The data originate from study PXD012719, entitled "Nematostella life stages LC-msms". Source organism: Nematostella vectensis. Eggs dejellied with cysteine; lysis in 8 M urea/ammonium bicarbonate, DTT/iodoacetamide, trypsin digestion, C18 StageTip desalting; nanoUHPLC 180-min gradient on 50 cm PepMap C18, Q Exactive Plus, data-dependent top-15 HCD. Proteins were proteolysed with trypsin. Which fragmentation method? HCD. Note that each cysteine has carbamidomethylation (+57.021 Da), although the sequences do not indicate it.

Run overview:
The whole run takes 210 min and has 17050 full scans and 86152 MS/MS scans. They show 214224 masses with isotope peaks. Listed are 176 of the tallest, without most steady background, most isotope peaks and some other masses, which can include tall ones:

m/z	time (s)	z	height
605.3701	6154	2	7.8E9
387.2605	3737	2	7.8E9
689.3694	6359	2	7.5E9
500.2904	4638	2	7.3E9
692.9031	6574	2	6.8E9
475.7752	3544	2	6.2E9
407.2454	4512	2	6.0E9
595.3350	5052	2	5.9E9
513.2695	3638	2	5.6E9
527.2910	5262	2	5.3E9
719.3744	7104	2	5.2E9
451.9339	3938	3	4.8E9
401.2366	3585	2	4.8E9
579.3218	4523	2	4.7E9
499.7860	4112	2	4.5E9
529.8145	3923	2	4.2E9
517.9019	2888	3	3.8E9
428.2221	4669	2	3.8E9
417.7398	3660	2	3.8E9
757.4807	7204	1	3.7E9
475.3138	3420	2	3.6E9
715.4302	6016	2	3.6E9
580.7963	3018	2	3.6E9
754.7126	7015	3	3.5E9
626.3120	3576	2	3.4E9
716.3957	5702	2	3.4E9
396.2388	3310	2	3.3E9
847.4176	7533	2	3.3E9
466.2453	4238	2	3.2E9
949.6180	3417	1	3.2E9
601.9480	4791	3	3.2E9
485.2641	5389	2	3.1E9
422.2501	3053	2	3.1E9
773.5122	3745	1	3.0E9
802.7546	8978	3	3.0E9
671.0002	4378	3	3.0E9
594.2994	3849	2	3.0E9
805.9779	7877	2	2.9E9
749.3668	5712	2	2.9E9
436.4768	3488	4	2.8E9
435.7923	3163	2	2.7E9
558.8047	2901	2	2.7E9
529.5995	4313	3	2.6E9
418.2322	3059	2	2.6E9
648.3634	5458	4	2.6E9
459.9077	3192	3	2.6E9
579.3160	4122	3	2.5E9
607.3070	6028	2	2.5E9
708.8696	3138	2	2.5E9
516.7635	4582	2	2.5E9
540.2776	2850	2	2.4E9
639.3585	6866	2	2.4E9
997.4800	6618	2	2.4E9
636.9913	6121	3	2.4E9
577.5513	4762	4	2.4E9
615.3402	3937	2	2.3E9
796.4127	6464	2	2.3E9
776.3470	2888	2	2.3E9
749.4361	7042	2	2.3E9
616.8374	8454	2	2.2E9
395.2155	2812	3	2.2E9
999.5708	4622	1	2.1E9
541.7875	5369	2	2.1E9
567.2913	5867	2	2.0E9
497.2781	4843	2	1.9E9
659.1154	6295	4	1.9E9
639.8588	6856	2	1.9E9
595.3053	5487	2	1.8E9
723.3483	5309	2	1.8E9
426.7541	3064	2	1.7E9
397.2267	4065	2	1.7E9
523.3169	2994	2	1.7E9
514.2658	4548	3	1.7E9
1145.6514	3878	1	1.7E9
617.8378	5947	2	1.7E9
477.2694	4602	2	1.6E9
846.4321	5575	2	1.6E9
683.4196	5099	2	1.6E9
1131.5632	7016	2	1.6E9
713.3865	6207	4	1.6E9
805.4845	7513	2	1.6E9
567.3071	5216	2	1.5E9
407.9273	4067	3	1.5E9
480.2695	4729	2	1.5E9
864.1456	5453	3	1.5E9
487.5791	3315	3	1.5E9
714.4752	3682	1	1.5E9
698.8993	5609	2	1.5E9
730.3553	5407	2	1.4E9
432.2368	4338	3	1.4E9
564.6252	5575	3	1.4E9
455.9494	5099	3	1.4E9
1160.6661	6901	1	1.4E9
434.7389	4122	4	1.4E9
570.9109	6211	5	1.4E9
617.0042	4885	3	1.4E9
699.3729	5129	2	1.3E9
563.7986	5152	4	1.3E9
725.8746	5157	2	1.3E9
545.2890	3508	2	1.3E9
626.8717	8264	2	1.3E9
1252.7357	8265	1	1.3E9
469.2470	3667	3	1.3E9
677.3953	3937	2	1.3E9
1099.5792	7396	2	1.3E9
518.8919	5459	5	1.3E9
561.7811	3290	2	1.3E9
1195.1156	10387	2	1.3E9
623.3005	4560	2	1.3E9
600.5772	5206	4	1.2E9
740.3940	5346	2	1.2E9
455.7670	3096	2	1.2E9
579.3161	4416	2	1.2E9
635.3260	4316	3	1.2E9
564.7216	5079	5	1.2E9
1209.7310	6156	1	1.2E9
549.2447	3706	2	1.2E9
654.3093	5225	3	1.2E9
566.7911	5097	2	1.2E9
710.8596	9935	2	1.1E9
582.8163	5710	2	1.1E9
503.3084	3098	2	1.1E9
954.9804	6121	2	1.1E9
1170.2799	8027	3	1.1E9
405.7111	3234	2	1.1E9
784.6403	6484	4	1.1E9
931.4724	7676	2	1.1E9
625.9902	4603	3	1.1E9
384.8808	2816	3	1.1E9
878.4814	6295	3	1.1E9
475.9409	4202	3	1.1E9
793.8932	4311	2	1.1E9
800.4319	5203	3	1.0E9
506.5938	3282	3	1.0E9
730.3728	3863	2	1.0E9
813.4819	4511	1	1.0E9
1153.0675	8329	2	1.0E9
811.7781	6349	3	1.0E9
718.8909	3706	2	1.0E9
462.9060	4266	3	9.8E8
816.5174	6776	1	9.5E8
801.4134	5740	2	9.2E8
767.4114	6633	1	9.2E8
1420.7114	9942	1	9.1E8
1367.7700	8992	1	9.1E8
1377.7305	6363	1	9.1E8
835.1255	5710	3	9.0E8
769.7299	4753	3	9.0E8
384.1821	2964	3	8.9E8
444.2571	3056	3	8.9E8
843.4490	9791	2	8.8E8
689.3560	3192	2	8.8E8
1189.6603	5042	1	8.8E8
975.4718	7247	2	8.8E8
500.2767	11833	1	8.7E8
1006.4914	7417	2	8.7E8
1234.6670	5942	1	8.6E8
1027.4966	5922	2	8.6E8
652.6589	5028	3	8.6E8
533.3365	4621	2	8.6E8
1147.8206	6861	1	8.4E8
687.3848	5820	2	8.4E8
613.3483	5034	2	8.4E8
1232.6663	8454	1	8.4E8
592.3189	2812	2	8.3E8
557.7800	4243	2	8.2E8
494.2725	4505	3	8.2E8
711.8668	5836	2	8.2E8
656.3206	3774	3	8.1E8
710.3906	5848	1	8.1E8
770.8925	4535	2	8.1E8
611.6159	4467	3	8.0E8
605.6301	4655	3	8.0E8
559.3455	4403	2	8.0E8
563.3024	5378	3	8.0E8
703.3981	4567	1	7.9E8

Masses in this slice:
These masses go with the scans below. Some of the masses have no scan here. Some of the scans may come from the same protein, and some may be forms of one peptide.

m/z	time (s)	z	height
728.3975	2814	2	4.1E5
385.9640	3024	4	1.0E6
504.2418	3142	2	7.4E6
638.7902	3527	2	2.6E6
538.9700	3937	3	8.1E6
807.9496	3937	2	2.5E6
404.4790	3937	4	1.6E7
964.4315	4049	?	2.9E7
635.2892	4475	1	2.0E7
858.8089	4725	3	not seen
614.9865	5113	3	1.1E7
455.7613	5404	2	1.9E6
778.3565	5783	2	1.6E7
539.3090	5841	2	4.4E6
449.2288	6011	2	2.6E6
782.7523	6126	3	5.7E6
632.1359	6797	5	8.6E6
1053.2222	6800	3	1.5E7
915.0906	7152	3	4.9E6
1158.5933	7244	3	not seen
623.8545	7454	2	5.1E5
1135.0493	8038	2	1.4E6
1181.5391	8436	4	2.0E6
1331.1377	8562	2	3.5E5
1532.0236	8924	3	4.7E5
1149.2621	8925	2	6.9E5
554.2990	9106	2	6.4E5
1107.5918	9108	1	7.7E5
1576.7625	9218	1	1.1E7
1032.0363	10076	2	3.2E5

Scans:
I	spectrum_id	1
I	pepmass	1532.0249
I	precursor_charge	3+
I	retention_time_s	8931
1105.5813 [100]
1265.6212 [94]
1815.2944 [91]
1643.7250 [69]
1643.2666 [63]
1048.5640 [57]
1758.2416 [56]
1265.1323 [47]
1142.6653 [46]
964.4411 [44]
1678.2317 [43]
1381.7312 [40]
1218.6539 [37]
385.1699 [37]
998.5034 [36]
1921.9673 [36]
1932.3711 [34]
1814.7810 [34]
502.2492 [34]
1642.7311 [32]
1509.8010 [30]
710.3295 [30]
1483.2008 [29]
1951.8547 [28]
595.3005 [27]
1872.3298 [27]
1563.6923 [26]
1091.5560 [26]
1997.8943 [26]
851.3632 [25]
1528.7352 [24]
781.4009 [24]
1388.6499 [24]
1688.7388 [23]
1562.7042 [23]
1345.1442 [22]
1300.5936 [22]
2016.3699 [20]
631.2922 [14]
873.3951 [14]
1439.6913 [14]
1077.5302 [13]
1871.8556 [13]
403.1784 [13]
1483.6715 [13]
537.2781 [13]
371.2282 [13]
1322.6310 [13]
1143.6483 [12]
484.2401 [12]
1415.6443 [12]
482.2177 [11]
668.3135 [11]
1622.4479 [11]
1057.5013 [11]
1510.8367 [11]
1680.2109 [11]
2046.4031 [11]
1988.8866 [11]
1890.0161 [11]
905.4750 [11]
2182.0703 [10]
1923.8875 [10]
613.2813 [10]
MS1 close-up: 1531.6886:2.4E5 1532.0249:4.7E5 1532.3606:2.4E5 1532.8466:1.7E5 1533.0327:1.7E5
Candidates, best first: {"LDGLYECILCACCSTSCPSYWWNADKYLGPAVLMQAYR selected as M+2": "99%"}
Explained peaks:
537.2781,y4
668.3135,y5
781.4009,y6
1048.5640,y9
1105.5813,y10
1218.6539,y11
1381.7312,y12
1509.8010,y13
905.4750,y16++
998.5034,y17++
2182.0703,y18
1091.5560,y18++
1265.1323,y21++
1345.1442,y22++
1388.6499,y23++
1562.7042,y26++
1642.7311,y27++
1678.2317,y28++
1758.2416,y29++
1814.7810,y30++
851.3632,b7
964.4411,b8
1077.5302,b9
1815.2944,y30++ iso1

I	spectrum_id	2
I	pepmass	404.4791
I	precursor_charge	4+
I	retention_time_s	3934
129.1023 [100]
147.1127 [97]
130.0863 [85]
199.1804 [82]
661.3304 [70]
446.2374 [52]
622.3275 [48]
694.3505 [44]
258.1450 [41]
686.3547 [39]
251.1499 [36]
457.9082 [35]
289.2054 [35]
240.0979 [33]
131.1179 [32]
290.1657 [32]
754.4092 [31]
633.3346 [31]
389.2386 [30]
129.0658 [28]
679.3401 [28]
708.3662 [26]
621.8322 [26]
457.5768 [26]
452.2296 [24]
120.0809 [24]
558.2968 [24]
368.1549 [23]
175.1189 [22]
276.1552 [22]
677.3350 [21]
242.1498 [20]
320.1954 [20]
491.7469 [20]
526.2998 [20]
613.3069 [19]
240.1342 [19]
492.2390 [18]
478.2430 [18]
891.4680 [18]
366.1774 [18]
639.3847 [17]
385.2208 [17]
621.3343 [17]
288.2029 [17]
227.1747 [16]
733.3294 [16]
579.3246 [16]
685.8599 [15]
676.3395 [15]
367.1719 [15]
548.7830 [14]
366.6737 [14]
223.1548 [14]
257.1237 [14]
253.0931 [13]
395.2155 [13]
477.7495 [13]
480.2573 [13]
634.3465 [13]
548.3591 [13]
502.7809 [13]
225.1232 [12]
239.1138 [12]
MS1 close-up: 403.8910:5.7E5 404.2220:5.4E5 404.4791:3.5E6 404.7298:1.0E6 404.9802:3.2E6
Candidates, best first: {"ILQQQLHDLHLEK": "99%"}
Explained peaks:
147.1127,y1
276.1552,y2
389.2386,y3
526.2998,y4
639.3847,y5
320.1954,y5++
754.4092,y6
891.4680,y7
446.2374,y7++
502.7809,y8++
227.1747,b2
129.1023,y1-H2O
130.0863,y1-NH3
258.1450,y2-H2O
558.2968,y9-NH3++
621.8322,y10-H2O++
622.3275,y10-NH3++
685.8599,y11-H2O++
686.3547,y11-NH3++
199.1804,a2
223.1548,LH-CO internal
242.1498,LQ internal
251.1499,LH internal
253.0931,HD internal
257.1237,QQ internal
366.1774,LHD internal

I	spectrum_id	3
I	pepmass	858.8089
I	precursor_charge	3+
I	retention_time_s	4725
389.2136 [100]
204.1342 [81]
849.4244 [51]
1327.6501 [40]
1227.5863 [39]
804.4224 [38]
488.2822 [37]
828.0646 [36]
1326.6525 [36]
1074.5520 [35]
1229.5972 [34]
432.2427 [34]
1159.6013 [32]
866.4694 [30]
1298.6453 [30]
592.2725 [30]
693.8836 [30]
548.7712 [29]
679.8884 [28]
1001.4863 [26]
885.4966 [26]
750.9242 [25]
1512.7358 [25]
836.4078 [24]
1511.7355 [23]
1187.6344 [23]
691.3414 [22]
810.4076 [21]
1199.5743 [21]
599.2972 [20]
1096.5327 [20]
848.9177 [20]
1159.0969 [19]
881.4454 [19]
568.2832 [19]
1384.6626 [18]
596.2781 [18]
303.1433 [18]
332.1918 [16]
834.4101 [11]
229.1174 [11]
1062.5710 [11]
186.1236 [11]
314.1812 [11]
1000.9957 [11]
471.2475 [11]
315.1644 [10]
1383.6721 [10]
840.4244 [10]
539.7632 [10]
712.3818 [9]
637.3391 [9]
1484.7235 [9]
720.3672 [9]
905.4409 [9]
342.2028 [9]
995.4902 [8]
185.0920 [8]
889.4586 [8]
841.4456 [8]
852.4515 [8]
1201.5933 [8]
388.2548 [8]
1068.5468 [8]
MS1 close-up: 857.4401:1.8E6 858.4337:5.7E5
Candidates, best first: {"KKSPELLHEGPGIIGNVLVCPTSK selected as M+1": "90%"}
Explained peaks:
432.2427,y4
592.2725,y5
691.3414,y6
804.4224,y7
1074.5520,y10
1187.6344,y11
889.4586,y17++
1159.0969,y22++
342.2028,b6++
637.3391,b12++
693.8836,b13++
885.4966,b17++
1062.5710,b20-H2O++
852.4515,parent-H2O+++
1159.6013,y22++ iso1

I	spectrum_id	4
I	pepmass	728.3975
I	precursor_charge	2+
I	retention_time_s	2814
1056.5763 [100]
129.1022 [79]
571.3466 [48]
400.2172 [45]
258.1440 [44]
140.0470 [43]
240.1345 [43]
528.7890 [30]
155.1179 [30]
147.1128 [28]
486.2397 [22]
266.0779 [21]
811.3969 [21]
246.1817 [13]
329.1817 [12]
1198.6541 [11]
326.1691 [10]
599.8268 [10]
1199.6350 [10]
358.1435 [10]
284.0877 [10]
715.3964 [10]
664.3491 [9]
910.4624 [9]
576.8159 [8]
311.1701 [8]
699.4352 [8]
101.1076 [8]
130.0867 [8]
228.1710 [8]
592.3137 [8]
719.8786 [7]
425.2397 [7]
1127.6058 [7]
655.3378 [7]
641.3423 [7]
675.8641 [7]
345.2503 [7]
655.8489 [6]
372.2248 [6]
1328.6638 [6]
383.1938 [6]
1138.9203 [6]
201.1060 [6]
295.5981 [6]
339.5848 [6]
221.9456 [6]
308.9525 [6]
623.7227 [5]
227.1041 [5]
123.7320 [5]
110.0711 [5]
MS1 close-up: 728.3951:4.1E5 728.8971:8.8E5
Candidates, best first: {"KEAAPMEKPEVVK": "99%"}
Explained peaks:
147.1128,y1
246.1817,y2
345.2503,y3
571.3466,y5
699.4352,y6
1056.5763,y9
528.7890,y9++
1127.6058,y10
1198.6541,y11
599.8268,y11++
664.3491,y12++
258.1440,b2
329.1817,b3
400.2172,b4
655.3378,b12++
129.1022,y1-H2O
130.0867,y1-NH3
228.1710,y2-H2O
655.8489,y12-NH3++
240.1345,b2-H2O
311.1701,b3-H2O
383.1938,b4-NH3
101.1076,a1
372.2248,a4
719.8786,parent-NH3++
227.1041,PE internal
326.1691,PEV internal
358.1435,PME internal
425.2397,PEVV internal
486.2397,PMEK internal

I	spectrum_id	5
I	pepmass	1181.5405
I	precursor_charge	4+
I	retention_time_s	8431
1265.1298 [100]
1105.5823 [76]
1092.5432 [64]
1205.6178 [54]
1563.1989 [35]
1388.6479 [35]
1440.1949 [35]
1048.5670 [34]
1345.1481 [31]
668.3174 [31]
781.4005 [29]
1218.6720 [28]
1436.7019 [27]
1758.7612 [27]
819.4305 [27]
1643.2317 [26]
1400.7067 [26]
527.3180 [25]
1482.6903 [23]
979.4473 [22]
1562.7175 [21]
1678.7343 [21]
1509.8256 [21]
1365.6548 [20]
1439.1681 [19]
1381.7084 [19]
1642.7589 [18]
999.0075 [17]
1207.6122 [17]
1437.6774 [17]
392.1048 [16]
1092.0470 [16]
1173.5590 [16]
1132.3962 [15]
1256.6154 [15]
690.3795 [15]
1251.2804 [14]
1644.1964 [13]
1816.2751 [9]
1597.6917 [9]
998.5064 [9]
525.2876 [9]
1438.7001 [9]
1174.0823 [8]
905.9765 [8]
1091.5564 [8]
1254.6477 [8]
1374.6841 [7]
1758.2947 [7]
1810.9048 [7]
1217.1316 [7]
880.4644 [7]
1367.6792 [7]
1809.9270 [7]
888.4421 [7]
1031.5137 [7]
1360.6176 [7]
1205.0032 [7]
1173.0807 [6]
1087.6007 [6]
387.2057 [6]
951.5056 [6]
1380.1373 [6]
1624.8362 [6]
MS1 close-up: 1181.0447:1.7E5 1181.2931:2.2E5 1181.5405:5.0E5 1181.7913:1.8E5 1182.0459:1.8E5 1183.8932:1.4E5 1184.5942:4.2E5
Candidates, best first: {"KLDGLYECILCACCSTSCPSYWWNADKYLGPAVLMQAYR selected as M+3": "99%"}
Explained peaks:
668.3174,y5
781.4005,y6
880.4644,y7
951.5056,y8
1048.5670,y9
1105.5823,y10
1218.6720,y11
1381.7084,y12
1509.8256,y13
1624.8362,y14
1809.9270,y16
998.5064,y17++
1091.5564,y18++
1173.0807,y19++
1265.1298,y21++
1345.1481,y22++
1388.6479,y23++
1439.1681,y24++
1482.6903,y25++
1562.7175,y26++
527.3180,b5
690.3795,b6
819.4305,b7
979.4473,b8
1092.5432,b9
1205.6178,b10
1365.6548,b11
1436.7019,b12
1031.5137,y9-NH3
1207.6122,y20-H2O++
1256.6154,y21-NH3++
1380.1373,y23-NH3++
387.2057,CIL internal
392.1048,CAC internal
999.0075,y17++ iso1

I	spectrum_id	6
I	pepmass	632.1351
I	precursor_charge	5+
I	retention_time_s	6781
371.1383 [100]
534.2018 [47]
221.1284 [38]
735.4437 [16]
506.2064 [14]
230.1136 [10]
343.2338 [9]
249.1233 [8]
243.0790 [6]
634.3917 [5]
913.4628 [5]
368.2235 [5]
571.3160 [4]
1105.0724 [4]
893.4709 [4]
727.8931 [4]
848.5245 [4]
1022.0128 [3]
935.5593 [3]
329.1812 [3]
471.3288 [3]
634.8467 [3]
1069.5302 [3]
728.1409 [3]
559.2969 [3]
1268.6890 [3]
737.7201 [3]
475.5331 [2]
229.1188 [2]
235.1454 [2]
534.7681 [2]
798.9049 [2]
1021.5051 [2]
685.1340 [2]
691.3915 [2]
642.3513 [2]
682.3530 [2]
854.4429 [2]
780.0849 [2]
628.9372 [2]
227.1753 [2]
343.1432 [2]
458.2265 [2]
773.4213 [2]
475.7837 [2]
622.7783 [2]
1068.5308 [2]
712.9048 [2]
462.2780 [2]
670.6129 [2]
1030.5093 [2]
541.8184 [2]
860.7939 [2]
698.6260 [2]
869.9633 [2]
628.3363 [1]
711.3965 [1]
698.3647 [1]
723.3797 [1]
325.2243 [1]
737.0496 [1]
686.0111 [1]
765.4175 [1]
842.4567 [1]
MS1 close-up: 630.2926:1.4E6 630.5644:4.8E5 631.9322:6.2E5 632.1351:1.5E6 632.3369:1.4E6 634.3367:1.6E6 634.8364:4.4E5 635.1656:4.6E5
Candidates, best first: {"TFTQVEIKPEMIGHYLGEFSITYKPVK selected as M+1": "98%"}
Explained peaks:
343.2338,y3
471.3288,y4
634.3917,y5
735.4437,y6
368.2235,y6++
848.5245,y7
935.5593,y8
541.8184,y9++
1268.6890,y11
634.8467,y11++
691.3915,y12++
869.9633,y15++
1105.0724,y19++
737.0496,y19+++
249.1233,b2
325.2243,y3-H2O
221.1284,a2
628.3363,parent-H2O^5
329.1812,TQV internal
458.2265,TQVE internal

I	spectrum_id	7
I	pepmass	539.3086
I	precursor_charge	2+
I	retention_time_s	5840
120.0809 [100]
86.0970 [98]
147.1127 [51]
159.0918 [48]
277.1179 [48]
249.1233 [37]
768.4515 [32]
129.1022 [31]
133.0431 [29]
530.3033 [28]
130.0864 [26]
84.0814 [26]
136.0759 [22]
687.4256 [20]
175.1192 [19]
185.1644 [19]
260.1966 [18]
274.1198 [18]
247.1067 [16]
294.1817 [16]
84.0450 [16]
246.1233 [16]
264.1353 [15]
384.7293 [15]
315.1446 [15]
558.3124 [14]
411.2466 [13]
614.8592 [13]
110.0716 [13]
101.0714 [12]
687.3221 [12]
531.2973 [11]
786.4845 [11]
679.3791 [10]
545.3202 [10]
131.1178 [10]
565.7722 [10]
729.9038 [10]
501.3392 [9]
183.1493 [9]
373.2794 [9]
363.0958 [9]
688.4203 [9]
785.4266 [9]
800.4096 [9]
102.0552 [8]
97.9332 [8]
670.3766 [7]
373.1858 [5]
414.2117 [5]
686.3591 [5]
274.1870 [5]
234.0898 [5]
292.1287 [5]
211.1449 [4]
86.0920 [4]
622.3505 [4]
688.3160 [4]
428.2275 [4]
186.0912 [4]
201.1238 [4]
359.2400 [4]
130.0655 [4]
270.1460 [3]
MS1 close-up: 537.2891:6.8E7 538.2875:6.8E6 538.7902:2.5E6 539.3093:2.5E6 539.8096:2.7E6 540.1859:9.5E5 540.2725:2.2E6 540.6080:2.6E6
Candidates, best first: {"QYVWQILK": "99%"}
Explained peaks:
147.1127,y1
260.1966,y2
373.2794,y3
501.3392,y4
786.4845,y6
292.1287,b2
129.1022,y1-H2O
130.0864,y1-NH3
274.1198,b2-H2O
373.1858,b3-H2O
687.3221,b5-H2O
800.4096,b6-H2O
101.0714,a1
264.1353,a2
530.3033,parent-H2O++
414.2117,VWQ internal
428.2275,WQI internal
84.0450,immonium Q-NH3
84.0814,immonium K-NH3
86.0970,immonium L/I
136.0759,immonium Y
159.0918,immonium W

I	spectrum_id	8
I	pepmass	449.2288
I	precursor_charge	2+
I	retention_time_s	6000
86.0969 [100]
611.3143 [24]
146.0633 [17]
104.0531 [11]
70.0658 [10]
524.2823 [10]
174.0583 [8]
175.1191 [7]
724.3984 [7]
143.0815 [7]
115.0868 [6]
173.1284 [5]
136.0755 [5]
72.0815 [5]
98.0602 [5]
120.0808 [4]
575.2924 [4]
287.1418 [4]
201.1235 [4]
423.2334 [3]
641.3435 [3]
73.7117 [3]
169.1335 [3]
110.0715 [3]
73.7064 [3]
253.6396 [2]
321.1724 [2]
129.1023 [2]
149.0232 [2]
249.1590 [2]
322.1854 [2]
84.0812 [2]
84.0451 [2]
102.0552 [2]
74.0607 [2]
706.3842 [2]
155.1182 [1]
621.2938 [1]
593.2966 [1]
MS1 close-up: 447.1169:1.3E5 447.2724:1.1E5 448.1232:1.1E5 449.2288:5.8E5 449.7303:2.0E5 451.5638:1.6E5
Candidates, best first: {"(ac)-MLSTTFR": "99%"}
Explained peaks:
175.1191,y1
322.1854,y2
423.2334,y3
524.2823,y4
611.3143,y5
724.3984,y6
174.0583,b1
287.1418,b2
253.6396,y4-H2O++
706.3842,y6-H2O
146.0633,a1
173.1284,LS-CO internal
201.1235,LS internal
74.0607,immonium T
86.0969,immonium L/I
104.0531,immonium M
120.0808,immonium F

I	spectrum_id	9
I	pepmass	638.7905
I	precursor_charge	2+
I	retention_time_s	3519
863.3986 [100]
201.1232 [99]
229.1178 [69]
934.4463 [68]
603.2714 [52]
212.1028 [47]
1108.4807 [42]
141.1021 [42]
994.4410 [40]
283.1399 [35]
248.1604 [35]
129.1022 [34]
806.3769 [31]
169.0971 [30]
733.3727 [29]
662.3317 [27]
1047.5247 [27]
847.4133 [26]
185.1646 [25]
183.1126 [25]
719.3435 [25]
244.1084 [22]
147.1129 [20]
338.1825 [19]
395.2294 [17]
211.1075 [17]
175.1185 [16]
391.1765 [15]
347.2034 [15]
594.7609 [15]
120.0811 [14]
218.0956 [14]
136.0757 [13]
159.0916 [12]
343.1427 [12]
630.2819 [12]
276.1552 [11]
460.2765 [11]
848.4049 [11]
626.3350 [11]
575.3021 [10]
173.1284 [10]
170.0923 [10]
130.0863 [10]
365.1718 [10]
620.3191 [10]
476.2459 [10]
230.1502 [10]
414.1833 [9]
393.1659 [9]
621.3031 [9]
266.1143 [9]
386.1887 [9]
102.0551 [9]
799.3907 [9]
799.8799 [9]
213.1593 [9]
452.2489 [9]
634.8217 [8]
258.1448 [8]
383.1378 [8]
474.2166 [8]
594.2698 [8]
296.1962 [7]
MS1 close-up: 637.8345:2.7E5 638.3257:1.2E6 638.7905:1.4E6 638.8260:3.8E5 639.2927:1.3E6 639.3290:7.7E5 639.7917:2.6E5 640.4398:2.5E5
Candidates, best first: {"APNMGSGWETAR": "99%"}
Explained peaks:
175.1185,y1
347.2034,y3
476.2459,y4
662.3317,y5
719.3435,y6
806.3769,y7
863.3986,y8
994.4410,y9
1108.4807,y10
603.2714,y11++
169.0971,b2
283.1399,b3
414.1833,b4
594.2698,y11-H2O++
594.7609,y11-NH3++
266.1143,b3-NH3
141.1021,a2
630.2819,parent-NH3++
343.1427,PNM internal
102.0551,immonium E
159.0916,immonium W
Looks chimeric with: EVISNASDALEK, 2+, precursor 638.32. Ions: y1 147.1129, b2 229.1178, y2 276.1552, y4 460.2765, y5 575.3021, y7 733.3727, y8 847.4133, y9 934.4463, y10 1047.5247

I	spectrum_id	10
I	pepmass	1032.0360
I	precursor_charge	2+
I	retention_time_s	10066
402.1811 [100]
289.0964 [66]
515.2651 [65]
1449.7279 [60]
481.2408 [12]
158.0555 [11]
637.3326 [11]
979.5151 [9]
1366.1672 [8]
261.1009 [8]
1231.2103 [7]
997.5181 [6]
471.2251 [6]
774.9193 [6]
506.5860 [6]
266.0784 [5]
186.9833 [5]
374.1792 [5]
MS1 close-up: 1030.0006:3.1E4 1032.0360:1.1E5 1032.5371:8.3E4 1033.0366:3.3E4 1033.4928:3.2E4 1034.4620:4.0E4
Candidates, best first: {"(carb)-NMIIVPEMIGSVVGVYNGK": "40%"}
Explained peaks:
481.2408,y4
637.3326,y6
979.5151,y10
1449.7279,y14
774.9193,y15++
158.0555,b1
289.0964,b2
402.1811,b3
515.2651,b4
261.1009,a2
374.1792,a3
471.2251,PEMI internal

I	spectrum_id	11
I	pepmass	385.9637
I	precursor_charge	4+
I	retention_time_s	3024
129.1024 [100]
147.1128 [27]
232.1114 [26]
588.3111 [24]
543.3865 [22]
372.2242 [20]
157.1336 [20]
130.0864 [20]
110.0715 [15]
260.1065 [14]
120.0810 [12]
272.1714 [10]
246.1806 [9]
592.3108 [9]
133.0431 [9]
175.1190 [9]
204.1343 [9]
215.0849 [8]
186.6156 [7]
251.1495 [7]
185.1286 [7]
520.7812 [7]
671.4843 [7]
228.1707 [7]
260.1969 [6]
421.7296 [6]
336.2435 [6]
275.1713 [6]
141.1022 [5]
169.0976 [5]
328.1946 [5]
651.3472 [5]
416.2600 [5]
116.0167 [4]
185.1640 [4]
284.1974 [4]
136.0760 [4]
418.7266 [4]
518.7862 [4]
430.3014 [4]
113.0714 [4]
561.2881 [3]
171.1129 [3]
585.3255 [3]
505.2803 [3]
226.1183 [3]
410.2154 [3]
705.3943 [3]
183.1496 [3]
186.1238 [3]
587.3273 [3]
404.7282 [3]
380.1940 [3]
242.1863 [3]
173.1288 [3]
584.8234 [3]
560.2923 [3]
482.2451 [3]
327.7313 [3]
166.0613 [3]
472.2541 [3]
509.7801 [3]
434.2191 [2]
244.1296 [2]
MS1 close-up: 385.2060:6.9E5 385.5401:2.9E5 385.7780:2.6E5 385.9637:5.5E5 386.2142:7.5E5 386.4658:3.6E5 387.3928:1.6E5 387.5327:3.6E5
Candidates, best first: {"CVIKPTHISCVVK": "99%"}
Explained peaks:
147.1128,y1
246.1806,y2
173.1288,y3++
505.2803,y4
592.3108,y5
705.3943,y6
421.7296,y7++
472.2541,y8++
520.7812,y9++
584.8234,y10++
260.1065,b2
251.1495,b4++
418.7266,b7++
518.7862,b9++
129.1024,y1-H2O
130.0864,y1-NH3
228.1707,y2-H2O
410.2154,b7-NH3++
509.7801,b9-H2O++
133.0431,a1
232.1114,a2
110.0715,immonium H
585.3255,y10++ iso1

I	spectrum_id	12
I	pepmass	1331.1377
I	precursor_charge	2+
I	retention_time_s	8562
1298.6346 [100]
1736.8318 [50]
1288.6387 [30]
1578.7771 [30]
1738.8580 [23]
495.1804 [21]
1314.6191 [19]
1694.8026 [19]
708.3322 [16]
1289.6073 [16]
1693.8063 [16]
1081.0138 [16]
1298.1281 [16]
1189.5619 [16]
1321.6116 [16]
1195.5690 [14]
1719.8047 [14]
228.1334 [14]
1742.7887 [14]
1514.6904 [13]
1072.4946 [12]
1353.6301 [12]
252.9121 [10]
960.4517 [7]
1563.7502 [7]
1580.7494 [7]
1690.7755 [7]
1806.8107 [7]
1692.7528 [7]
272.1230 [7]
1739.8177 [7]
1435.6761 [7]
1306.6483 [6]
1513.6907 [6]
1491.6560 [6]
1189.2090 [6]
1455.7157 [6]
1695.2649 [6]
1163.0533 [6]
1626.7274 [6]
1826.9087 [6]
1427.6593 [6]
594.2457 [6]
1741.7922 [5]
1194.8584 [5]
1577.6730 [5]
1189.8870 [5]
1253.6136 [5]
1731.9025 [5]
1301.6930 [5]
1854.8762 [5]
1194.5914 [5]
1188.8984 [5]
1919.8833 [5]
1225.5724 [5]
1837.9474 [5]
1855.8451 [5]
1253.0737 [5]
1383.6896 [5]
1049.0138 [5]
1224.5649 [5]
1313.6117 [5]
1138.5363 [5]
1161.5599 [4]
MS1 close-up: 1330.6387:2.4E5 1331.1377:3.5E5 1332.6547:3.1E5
Candidates, best first: {"GVDLDQLLDLSHEQLM(ox)ELVCCR selected as M+2": "80%"}
Explained peaks:
495.1804,y3
594.2457,y4
1224.5649,y9
1577.6730,y12
1690.7755,y13
1194.5914,y19++
272.1230,b3
1306.6483,b12
1563.7502,b14
1163.0533,b20++
1513.6907,y12-CH4SO
1741.7922,y14-CH4SO
1854.8762,y15-CH4SO
1288.6387,b12-H2O
1298.1281,parent-CH4SO++
1321.6116,parent-NH3++
1225.5724,y9 iso1
1298.6346,parent-CH4SO++ iso1
1514.6904,y12-CH4SO iso1
1742.7887,y14-CH4SO iso1

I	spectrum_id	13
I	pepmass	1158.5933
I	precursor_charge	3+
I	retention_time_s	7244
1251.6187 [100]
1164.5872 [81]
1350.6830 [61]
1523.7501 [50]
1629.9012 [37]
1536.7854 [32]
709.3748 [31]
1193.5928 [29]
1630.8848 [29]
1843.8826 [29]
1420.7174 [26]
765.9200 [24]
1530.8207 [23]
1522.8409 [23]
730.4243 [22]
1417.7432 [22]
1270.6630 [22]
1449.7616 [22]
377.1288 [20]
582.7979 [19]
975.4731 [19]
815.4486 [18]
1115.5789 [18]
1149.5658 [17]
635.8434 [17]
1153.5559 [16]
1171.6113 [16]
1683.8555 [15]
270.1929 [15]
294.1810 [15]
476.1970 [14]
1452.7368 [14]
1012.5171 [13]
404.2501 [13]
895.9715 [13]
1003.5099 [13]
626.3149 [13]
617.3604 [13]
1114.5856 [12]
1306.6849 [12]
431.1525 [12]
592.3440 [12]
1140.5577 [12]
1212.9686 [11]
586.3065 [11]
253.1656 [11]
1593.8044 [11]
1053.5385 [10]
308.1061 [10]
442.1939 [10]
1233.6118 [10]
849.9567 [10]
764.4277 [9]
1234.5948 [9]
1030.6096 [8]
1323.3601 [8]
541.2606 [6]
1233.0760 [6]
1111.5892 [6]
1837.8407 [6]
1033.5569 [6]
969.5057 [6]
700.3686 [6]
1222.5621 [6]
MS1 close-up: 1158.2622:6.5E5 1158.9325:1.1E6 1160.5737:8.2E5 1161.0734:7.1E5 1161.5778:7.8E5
Candidates, best first: {"LRPLSYPQTDVFLVCFSVVSPSSFENVKEK selected as M+1": "99%"}
Explained peaks:
404.2501,y3
617.3604,y5
1164.5872,y10
582.7979,y10++
1251.6187,y11
626.3149,y11++
1350.6830,y12
1449.7616,y13
1536.7854,y14
1683.8555,y15
1843.8826,y16
270.1929,b2
730.4243,b6
1171.6113,b10
586.3065,b10++
1270.6630,b11
635.8434,b11++
1417.7432,b12
709.3748,b12++
1530.8207,b13
765.9200,b13++
1629.9012,b14
815.4486,b14++
1012.5171,b17++
1111.5892,b19++
1233.6118,y11-H2O
1234.5948,y11-NH3
1593.8044,y28-NH3++
253.1656,b2-NH3
700.3686,b12-H2O++
1003.5099,b17-H2O++
1053.5385,b18-NH3++
308.1061,CF internal
442.1939,PQTD internal
541.2606,PQTDV internal

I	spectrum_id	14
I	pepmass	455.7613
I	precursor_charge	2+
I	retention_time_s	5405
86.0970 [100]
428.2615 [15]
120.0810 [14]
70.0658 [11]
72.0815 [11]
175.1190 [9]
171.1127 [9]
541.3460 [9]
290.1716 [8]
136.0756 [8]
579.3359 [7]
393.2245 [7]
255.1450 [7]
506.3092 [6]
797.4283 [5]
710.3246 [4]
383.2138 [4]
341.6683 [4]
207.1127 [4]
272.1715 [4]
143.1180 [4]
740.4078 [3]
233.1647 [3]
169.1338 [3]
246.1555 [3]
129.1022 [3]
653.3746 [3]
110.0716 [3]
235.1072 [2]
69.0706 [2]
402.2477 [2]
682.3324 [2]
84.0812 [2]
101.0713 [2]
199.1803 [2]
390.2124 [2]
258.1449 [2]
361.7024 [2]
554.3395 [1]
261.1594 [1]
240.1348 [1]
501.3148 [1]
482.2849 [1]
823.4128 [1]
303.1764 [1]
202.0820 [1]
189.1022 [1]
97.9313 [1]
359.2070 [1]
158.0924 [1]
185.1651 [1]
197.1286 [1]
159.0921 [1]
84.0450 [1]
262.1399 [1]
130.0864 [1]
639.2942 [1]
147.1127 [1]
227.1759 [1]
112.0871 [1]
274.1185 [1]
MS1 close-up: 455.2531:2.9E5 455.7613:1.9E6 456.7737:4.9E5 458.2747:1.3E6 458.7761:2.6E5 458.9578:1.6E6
Candidates, best first: {"LGSFLFAR": "99%"}
Explained peaks:
175.1190,y1
246.1555,y2
393.2245,y3
506.3092,y4
653.3746,y5
740.4078,y6
797.4283,y7
171.1127,b2
258.1449,b3
158.0924,y1-NH3
361.7024,y6-H2O++
390.2124,y7-H2O++
240.1348,b3-H2O
143.1180,a2
207.1127,SF-CO internal
233.1647,FL-CO internal
235.1072,SF internal
261.1594,FL internal
86.0970,immonium L/I
112.0871,immonium R-NH3
120.0810,immonium F

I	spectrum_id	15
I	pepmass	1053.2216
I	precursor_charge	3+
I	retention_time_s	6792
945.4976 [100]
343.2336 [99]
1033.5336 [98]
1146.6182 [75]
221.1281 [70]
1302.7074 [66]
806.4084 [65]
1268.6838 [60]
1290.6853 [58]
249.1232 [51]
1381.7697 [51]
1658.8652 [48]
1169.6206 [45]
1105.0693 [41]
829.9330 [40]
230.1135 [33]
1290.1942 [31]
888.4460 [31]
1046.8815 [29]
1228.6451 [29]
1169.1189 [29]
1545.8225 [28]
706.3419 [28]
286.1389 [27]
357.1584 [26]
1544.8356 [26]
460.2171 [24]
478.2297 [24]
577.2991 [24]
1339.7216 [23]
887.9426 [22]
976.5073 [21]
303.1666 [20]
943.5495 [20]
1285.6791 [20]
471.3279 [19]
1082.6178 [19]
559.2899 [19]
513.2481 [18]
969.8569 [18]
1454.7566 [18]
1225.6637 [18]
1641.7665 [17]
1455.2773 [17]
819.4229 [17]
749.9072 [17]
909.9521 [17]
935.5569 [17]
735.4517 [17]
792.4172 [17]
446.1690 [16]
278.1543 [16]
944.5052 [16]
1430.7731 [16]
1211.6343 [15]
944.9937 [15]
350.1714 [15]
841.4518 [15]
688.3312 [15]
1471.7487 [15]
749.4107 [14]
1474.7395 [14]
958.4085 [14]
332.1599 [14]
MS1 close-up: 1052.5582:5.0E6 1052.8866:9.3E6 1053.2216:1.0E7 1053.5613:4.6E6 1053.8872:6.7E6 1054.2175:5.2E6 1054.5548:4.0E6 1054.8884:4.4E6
Candidates, best first: {"TFTQVEIKPEMIGHYLGEFSITYKPVK selected as M+2": "99%"}
Explained peaks:
343.2336,y3
471.3279,y4
935.5569,y8
1082.6178,y9
1268.6838,y11
1381.7697,y12
1544.8356,y13
841.4518,y14++
1105.0693,y19++
1169.1189,y20++
1225.6637,y21++
1290.1942,y22++
1339.7216,y23++
249.1232,b2
350.1714,b3
478.2297,b4
577.2991,b5
706.3419,b6
819.4229,b7
806.4084,b14++
887.9426,b15++
332.1599,b3-H2O
460.2171,b4-H2O
559.2899,b5-H2O
688.3312,b6-H2O
221.1281,a2
1046.8815,parent-NH3+++
230.1135,TQ internal
888.4460,b15++ iso1
1169.6206,y20++ iso1
1290.6853,y22++ iso1

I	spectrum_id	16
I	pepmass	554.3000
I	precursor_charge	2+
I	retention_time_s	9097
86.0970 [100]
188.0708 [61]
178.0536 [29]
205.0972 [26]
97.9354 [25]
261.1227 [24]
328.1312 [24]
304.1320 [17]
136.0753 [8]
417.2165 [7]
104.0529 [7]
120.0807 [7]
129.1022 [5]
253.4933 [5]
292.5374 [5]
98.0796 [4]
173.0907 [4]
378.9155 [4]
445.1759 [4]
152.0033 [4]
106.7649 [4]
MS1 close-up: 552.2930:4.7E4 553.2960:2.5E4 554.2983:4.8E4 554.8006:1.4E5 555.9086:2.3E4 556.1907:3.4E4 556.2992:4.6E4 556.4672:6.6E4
Candidates, best first: {"TAMLIPYIW": "99%"}
Explained peaks:
205.0972,y1
173.0907,b2
304.1320,b3
417.2165,b4
261.1227,PY internal
86.0970,immonium L/I
104.0529,immonium M
136.0753,immonium Y

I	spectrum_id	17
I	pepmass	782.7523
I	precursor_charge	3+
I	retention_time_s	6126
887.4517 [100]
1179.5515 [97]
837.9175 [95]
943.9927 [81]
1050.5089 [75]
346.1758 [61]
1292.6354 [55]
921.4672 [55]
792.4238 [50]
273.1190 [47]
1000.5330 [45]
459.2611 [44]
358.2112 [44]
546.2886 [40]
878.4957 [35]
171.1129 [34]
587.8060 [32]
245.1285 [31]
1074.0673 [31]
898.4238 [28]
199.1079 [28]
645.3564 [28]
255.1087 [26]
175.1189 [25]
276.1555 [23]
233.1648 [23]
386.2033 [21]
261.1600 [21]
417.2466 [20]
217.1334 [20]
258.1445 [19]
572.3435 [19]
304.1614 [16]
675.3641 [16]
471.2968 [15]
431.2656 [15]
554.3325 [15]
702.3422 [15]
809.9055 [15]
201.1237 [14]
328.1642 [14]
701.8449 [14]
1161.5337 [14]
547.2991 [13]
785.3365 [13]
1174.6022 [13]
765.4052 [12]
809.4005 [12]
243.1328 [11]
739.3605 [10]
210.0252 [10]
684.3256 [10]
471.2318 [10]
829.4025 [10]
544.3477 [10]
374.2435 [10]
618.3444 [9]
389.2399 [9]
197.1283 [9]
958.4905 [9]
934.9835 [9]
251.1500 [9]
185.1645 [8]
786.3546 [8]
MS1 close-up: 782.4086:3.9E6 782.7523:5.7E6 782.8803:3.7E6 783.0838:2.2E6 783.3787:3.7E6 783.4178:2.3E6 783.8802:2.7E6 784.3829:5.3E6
Candidates, best first: {"TPFLLVGTQVDLRDDQGTIEK selected as M+1": "99%"}
Explained peaks:
276.1555,y2
389.2399,y3
675.3641,y6
1174.6022,y10
587.8060,y10++
809.4005,y14++
837.9175,y15++
887.4517,y16++
943.9927,y17++
1000.5330,y18++
1074.0673,y19++
199.1079,b2
346.1758,b3
459.2611,b4
572.3435,b5
258.1445,y2-H2O
829.4025,y15-NH3++
934.9835,y17-H2O++
328.1642,b3-H2O
554.3325,b5-H2O
171.1129,a2
431.2656,a4
544.3477,a5
217.1334,PF-CO internal
233.1648,FL-CO internal
243.1328,IE internal
245.1285,PF internal
261.1600,FL internal
358.2112,PFL internal
374.2435,FLL internal
386.2033,VGTQ internal
471.2968,PFLL internal
809.9055,y14++ iso1

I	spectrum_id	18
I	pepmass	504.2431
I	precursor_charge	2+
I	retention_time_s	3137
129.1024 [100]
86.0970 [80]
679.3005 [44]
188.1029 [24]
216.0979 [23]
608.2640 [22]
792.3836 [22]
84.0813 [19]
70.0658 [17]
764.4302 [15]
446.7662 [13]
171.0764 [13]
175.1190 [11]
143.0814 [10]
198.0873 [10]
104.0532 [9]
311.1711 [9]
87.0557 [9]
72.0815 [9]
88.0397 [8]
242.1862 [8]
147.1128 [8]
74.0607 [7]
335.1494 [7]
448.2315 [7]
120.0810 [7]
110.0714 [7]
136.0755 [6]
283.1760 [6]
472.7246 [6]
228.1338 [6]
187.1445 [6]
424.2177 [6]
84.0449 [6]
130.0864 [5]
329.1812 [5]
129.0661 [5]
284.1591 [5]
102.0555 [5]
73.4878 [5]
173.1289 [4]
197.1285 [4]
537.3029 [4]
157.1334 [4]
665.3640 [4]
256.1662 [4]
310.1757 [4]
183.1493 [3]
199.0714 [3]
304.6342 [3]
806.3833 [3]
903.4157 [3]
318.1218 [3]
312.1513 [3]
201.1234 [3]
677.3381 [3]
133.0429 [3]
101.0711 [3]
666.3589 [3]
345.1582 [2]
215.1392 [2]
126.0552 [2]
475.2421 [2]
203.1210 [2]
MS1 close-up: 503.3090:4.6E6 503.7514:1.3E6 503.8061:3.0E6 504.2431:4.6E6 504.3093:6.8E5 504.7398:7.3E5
Candidates, best first: {"NTLACICR": "99%"}
Explained peaks:
175.1190,y1
335.1494,y2
448.2315,y3
608.2640,y4
304.6342,y4++
679.3005,y5
792.3836,y6
216.0979,b2
329.1812,b3
318.1218,y2-NH3
198.0873,b2-H2O
199.0714,b2-NH3
311.1711,b3-H2O
312.1513,b3-NH3
87.0557,a1
188.1029,a2
187.1445,TL-CO internal
197.1285,TL-H2O internal
215.1392,TL internal
345.1582,LAC internal
74.0607,immonium T
86.0970,immonium L/I
133.0429,immonium C(cam)

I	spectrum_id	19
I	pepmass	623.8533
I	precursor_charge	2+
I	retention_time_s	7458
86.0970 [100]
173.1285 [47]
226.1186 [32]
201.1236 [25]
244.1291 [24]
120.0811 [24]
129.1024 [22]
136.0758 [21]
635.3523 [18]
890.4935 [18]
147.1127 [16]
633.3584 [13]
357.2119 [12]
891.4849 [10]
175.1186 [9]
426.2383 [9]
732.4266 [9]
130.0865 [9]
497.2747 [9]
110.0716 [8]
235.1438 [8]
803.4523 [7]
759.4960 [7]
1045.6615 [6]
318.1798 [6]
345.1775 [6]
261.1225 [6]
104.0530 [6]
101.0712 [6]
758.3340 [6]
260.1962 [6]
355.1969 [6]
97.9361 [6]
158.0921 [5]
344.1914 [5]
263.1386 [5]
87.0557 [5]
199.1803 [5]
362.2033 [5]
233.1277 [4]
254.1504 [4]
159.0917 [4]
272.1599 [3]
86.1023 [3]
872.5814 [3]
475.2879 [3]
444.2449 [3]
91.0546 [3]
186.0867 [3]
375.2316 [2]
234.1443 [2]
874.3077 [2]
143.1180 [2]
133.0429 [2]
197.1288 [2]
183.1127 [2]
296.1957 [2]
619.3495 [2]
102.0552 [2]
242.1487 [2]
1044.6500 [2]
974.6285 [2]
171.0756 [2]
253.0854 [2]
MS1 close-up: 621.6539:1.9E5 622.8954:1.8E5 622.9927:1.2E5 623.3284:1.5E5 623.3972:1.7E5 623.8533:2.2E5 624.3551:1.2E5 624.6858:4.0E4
Candidates, best first: {"(carb)-SLLSAVSAIQSK": "90%"}
Explained peaks:
147.1127,y1
234.1443,y2
362.2033,y3
475.2879,y4
633.3584,y6
732.4266,y7
890.4935,y9
244.1291,b2
357.2119,b3
444.2449,b4
129.1024,y1-H2O
130.0865,y1-NH3
344.1914,y3-H2O
345.1775,y3-NH3
226.1186,b2-H2O
426.2383,b4-H2O
497.2747,b5-H2O
173.1285,LS-CO internal
183.1127,LS-H2O internal
201.1236,LS internal
242.1487,IQ internal
254.1504,LSA-H2O internal
272.1599,LSA internal
86.0970,immonium L/I
101.0712,immonium Q

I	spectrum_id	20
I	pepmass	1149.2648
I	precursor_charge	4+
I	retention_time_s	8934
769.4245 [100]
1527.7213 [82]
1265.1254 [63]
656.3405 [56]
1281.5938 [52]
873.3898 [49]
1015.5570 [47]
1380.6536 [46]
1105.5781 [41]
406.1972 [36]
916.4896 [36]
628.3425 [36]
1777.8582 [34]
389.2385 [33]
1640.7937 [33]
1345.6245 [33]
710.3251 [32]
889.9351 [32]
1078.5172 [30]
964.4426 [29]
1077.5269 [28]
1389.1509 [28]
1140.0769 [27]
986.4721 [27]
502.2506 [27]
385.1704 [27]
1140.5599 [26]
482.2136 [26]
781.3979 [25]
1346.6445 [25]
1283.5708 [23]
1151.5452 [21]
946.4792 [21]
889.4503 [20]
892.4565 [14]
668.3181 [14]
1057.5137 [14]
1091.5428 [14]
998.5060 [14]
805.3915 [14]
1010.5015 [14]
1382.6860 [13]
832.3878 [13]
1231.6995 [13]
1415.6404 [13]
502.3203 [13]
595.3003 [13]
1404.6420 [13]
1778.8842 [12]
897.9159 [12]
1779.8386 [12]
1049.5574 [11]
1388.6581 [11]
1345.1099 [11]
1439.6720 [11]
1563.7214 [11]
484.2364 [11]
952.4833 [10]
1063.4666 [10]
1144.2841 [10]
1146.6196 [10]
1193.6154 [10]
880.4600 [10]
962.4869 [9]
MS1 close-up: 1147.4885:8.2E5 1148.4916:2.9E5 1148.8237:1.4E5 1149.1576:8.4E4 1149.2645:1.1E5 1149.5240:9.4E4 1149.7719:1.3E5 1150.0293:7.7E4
Candidates, best first: {"LDGLYECILCACCSTSCPSYWWNADKYLGPAVLMQAYR selected as M+2": "90%"}
Explained peaks:
668.3181,y5
781.3979,y6
880.4600,y7
1105.5781,y10
998.5060,y17++
1091.5428,y18++
1265.1254,y21++
1388.6581,y23++
964.4426,b8
1077.5269,b9
1389.1509,y23++ iso1

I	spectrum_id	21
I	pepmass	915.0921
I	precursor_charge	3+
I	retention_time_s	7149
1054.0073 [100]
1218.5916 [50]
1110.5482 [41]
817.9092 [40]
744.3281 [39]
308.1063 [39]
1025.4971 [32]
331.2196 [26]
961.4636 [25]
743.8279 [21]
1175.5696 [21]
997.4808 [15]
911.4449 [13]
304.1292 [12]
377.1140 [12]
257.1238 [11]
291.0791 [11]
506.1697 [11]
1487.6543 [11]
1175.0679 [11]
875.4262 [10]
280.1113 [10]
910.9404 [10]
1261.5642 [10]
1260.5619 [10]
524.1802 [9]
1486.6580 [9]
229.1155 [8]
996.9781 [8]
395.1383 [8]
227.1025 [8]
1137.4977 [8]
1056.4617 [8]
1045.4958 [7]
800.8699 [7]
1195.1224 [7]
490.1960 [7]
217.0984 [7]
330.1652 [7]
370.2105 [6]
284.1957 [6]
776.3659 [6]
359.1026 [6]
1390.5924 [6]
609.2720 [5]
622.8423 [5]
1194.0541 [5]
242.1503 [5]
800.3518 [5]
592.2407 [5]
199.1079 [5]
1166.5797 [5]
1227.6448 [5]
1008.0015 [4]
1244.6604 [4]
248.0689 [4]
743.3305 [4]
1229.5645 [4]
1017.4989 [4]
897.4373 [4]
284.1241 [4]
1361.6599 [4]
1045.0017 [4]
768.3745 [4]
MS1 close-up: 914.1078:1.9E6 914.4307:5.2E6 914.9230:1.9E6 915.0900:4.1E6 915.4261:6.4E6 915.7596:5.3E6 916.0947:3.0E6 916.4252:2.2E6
Candidates, best first: {"FCSELGGATADVMCPILQFEADRR": "99%"}
Explained peaks:
331.2196,y2
622.8423,y10++
768.3745,y12++
817.9092,y13++
875.4262,y14++
910.9404,y15++
961.4636,y16++
996.9781,y17++
1025.4971,y18++
1054.0073,y19++
1110.5482,y20++
1175.0679,y21++
1218.5916,y22++
308.1063,b2
395.1383,b3
524.1802,b4
776.3659,y6-NH3
1227.6448,y10-NH3
1045.0017,y19-H2O++
1045.4958,y19-NH3++
506.1697,b4-H2O
280.1113,a2
242.1503,LQ internal
248.0689,CS internal
330.1652,SEL internal
359.1026,CSE-H2O internal
377.1140,CSE internal
490.1960,CSEL internal
911.4449,y15++ iso1
997.4808,y17++ iso1
1175.5696,y21++ iso1

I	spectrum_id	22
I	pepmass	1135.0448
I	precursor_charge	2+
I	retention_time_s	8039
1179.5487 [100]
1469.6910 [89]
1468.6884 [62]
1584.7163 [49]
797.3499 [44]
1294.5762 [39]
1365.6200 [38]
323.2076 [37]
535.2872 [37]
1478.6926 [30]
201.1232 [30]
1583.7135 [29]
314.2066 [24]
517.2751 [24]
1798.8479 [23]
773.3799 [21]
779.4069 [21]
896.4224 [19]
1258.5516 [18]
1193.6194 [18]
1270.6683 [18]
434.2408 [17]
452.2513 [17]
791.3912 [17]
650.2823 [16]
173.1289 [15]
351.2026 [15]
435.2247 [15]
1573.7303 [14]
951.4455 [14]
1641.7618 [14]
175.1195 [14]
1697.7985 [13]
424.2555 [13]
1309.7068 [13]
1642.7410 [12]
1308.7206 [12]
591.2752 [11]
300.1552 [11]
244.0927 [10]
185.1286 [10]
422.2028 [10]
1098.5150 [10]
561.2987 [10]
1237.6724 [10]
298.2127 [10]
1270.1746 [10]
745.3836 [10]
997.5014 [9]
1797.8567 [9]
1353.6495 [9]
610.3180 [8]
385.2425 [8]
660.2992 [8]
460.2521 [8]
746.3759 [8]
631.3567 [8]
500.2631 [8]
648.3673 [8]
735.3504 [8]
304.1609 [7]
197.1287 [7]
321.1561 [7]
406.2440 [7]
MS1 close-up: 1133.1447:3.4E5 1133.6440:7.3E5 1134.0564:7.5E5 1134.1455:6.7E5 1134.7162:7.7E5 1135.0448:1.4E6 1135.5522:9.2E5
Candidates, best first: {"SLLADQYLADPWVFNEMEK": "99%"}
Explained peaks:
650.2823,y5
797.3499,y6
896.4224,y7
1179.5487,y9
1294.5762,y10
1365.6200,y11
1478.6926,y12
1641.7618,y13
201.1232,b2
314.2066,b3
385.2425,b4
791.3912,b7
610.3180,b6-H2O
773.3799,b7-H2O
173.1289,a2
298.2127,LLA internal
300.1552,LAD internal

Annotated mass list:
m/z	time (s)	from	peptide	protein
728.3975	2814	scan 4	KEAAPMEKPEVVK	40S ribosomal protein S15 (A7RS93)
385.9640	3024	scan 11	CVIKPTHISCVVK	CS domain-containing protein (A7SBE1)
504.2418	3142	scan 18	NTLACICR	Succinate dehydrogenase [ubiquinone] iron-sulfur subunit, mitochondrial (A7RU24)
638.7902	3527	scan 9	APNMGSGWETAR	Allantoate amidinohydrolase (A7SUH3)
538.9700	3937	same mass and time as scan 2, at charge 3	ILQQQLHDLHLEK	Dynactin subunit 2 (A7S251)
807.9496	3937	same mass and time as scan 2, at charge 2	ILQQQLHDLHLEK	Dynactin subunit 2 (A7S251)
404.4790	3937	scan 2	ILQQQLHDLHLEK	Dynactin subunit 2 (A7S251)
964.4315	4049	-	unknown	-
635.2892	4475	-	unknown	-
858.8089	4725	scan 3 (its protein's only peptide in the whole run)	KKSPELLHEGPGIIGNVLVCPTSK selected as M+1	mannose-1-phosphate guanylyltransferase (A7RT58) (rests on one peptide)
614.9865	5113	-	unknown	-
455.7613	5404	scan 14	LGSFLFAR	Steroid 5-alpha reductase C-terminal domain-containing protein (A7RVP1)
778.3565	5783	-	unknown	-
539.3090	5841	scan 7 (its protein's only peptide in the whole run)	QYVWQILK	Protein kinase domain-containing protein (A7TBM4) (rests on one peptide)
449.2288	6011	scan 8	(ac)-MLSTTFR	Allantoate amidinohydrolase (A7SUH3)
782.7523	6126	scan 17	TPFLLVGTQVDLRDDQGTIEK selected as M+1	Uncharacterized protein (A7SFJ1)
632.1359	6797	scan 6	TFTQVEIKPEMIGHYLGEFSITYKPVK selected as M+1	40S ribosomal protein S15 (A7RS93)
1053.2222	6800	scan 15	TFTQVEIKPEMIGHYLGEFSITYKPVK selected as M+2	40S ribosomal protein S15 (A7RS93)
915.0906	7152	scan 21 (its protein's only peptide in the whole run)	FCSELGGATADVMCPILQFEADRR	V-type proton ATPase subunit (A7SQT8) (rests on one peptide)
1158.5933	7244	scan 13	LRPLSYPQTDVFLVCFSVVSPSSFENVKEK selected as M+1	Uncharacterized protein (A7SFJ1)
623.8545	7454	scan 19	(carb)-SLLSAVSAIQSK	Dynactin subunit 2 (A7S251)
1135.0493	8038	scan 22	SLLADQYLADPWVFNEMEK	CS domain-containing protein (A7SBE1)
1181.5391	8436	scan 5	KLDGLYECILCACCSTSCPSYWWNADKYLGPAVLMQAYR selected as M+3	Succinate dehydrogenase [ubiquinone] iron-sulfur subunit, mitochondrial (A7RU24)
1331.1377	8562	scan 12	GVDLDQLLDLSHEQLM(ox)ELVCCR selected as M+2 (uncertain)	40S ribosomal protein S15 (A7RS93), if the peptide is right
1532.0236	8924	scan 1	LDGLYECILCACCSTSCPSYWWNADKYLGPAVLMQAYR selected as M+2	Succinate dehydrogenase [ubiquinone] iron-sulfur subunit, mitochondrial (A7RU24)
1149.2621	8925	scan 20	LDGLYECILCACCSTSCPSYWWNADKYLGPAVLMQAYR selected as M+2	Succinate dehydrogenase [ubiquinone] iron-sulfur subunit, mitochondrial (A7RU24)
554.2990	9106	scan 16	TAMLIPYIW	Steroid 5-alpha reductase C-terminal domain-containing protein (A7RVP1)
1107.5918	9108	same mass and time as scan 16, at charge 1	TAMLIPYIW	Steroid 5-alpha reductase C-terminal domain-containing protein (A7RVP1)
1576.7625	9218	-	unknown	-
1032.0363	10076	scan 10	(carb)-NMIIVPEMIGSVVGVYNGK (only a guess)	40S ribosomal protein S15 (A7RS93), if the peptide is right

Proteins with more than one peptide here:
- Scans 1, 5, 18 and 20: 3 peptides of Succinate dehydrogenase [ubiquinone] iron-sulfur subunit, mitochondrial (NEMVEDRAFT_v1g181975, A7RU24). These scans cover residues 111-118 and 180-218 of its 284 residues.
- Scans 2 and 19: 2 peptides of Dynactin subunit 2 (NEMVEDRAFT_v1g242304, A7S251). These scans cover residues 143-155 and 253-264 of its 403 residues.
- Scans 4, 6 and 15: 2 peptides of 40S ribosomal protein S15 (NEMVEDRAFT_v1g181408, A7RS93). These scans cover residues 69-81 and 105-131 of its 149 residues. Scans 10 and 12 may belong here too.
- Scans 8 and 9: 2 peptides of Allantoate amidinohydrolase (NEMVEDRAFT_v1g235970, A7SUH3). These scans cover residues 1-7 and 249-260 of its 403 residues.
- Scans 11 and 22: 2 peptides of CS domain-containing protein (NEMVEDRAFT_v1g229824, A7SBE1). These scans cover residues 45-57 and 102-120 of its 156 residues.
- Scans 13 and 17: 2 peptides of Uncharacterized protein (NEMVEDRAFT_v1g189251, A7SFJ1). These scans cover residues 67-96 and 108-128 of its 191 residues.
- Scans 14 and 16: 2 peptides of Steroid 5-alpha reductase C-terminal domain-containing protein (NEMVEDRAFT_v1g182482, A7RVP1). These scans cover residues 71-78 and 246-254 of its 254 residues.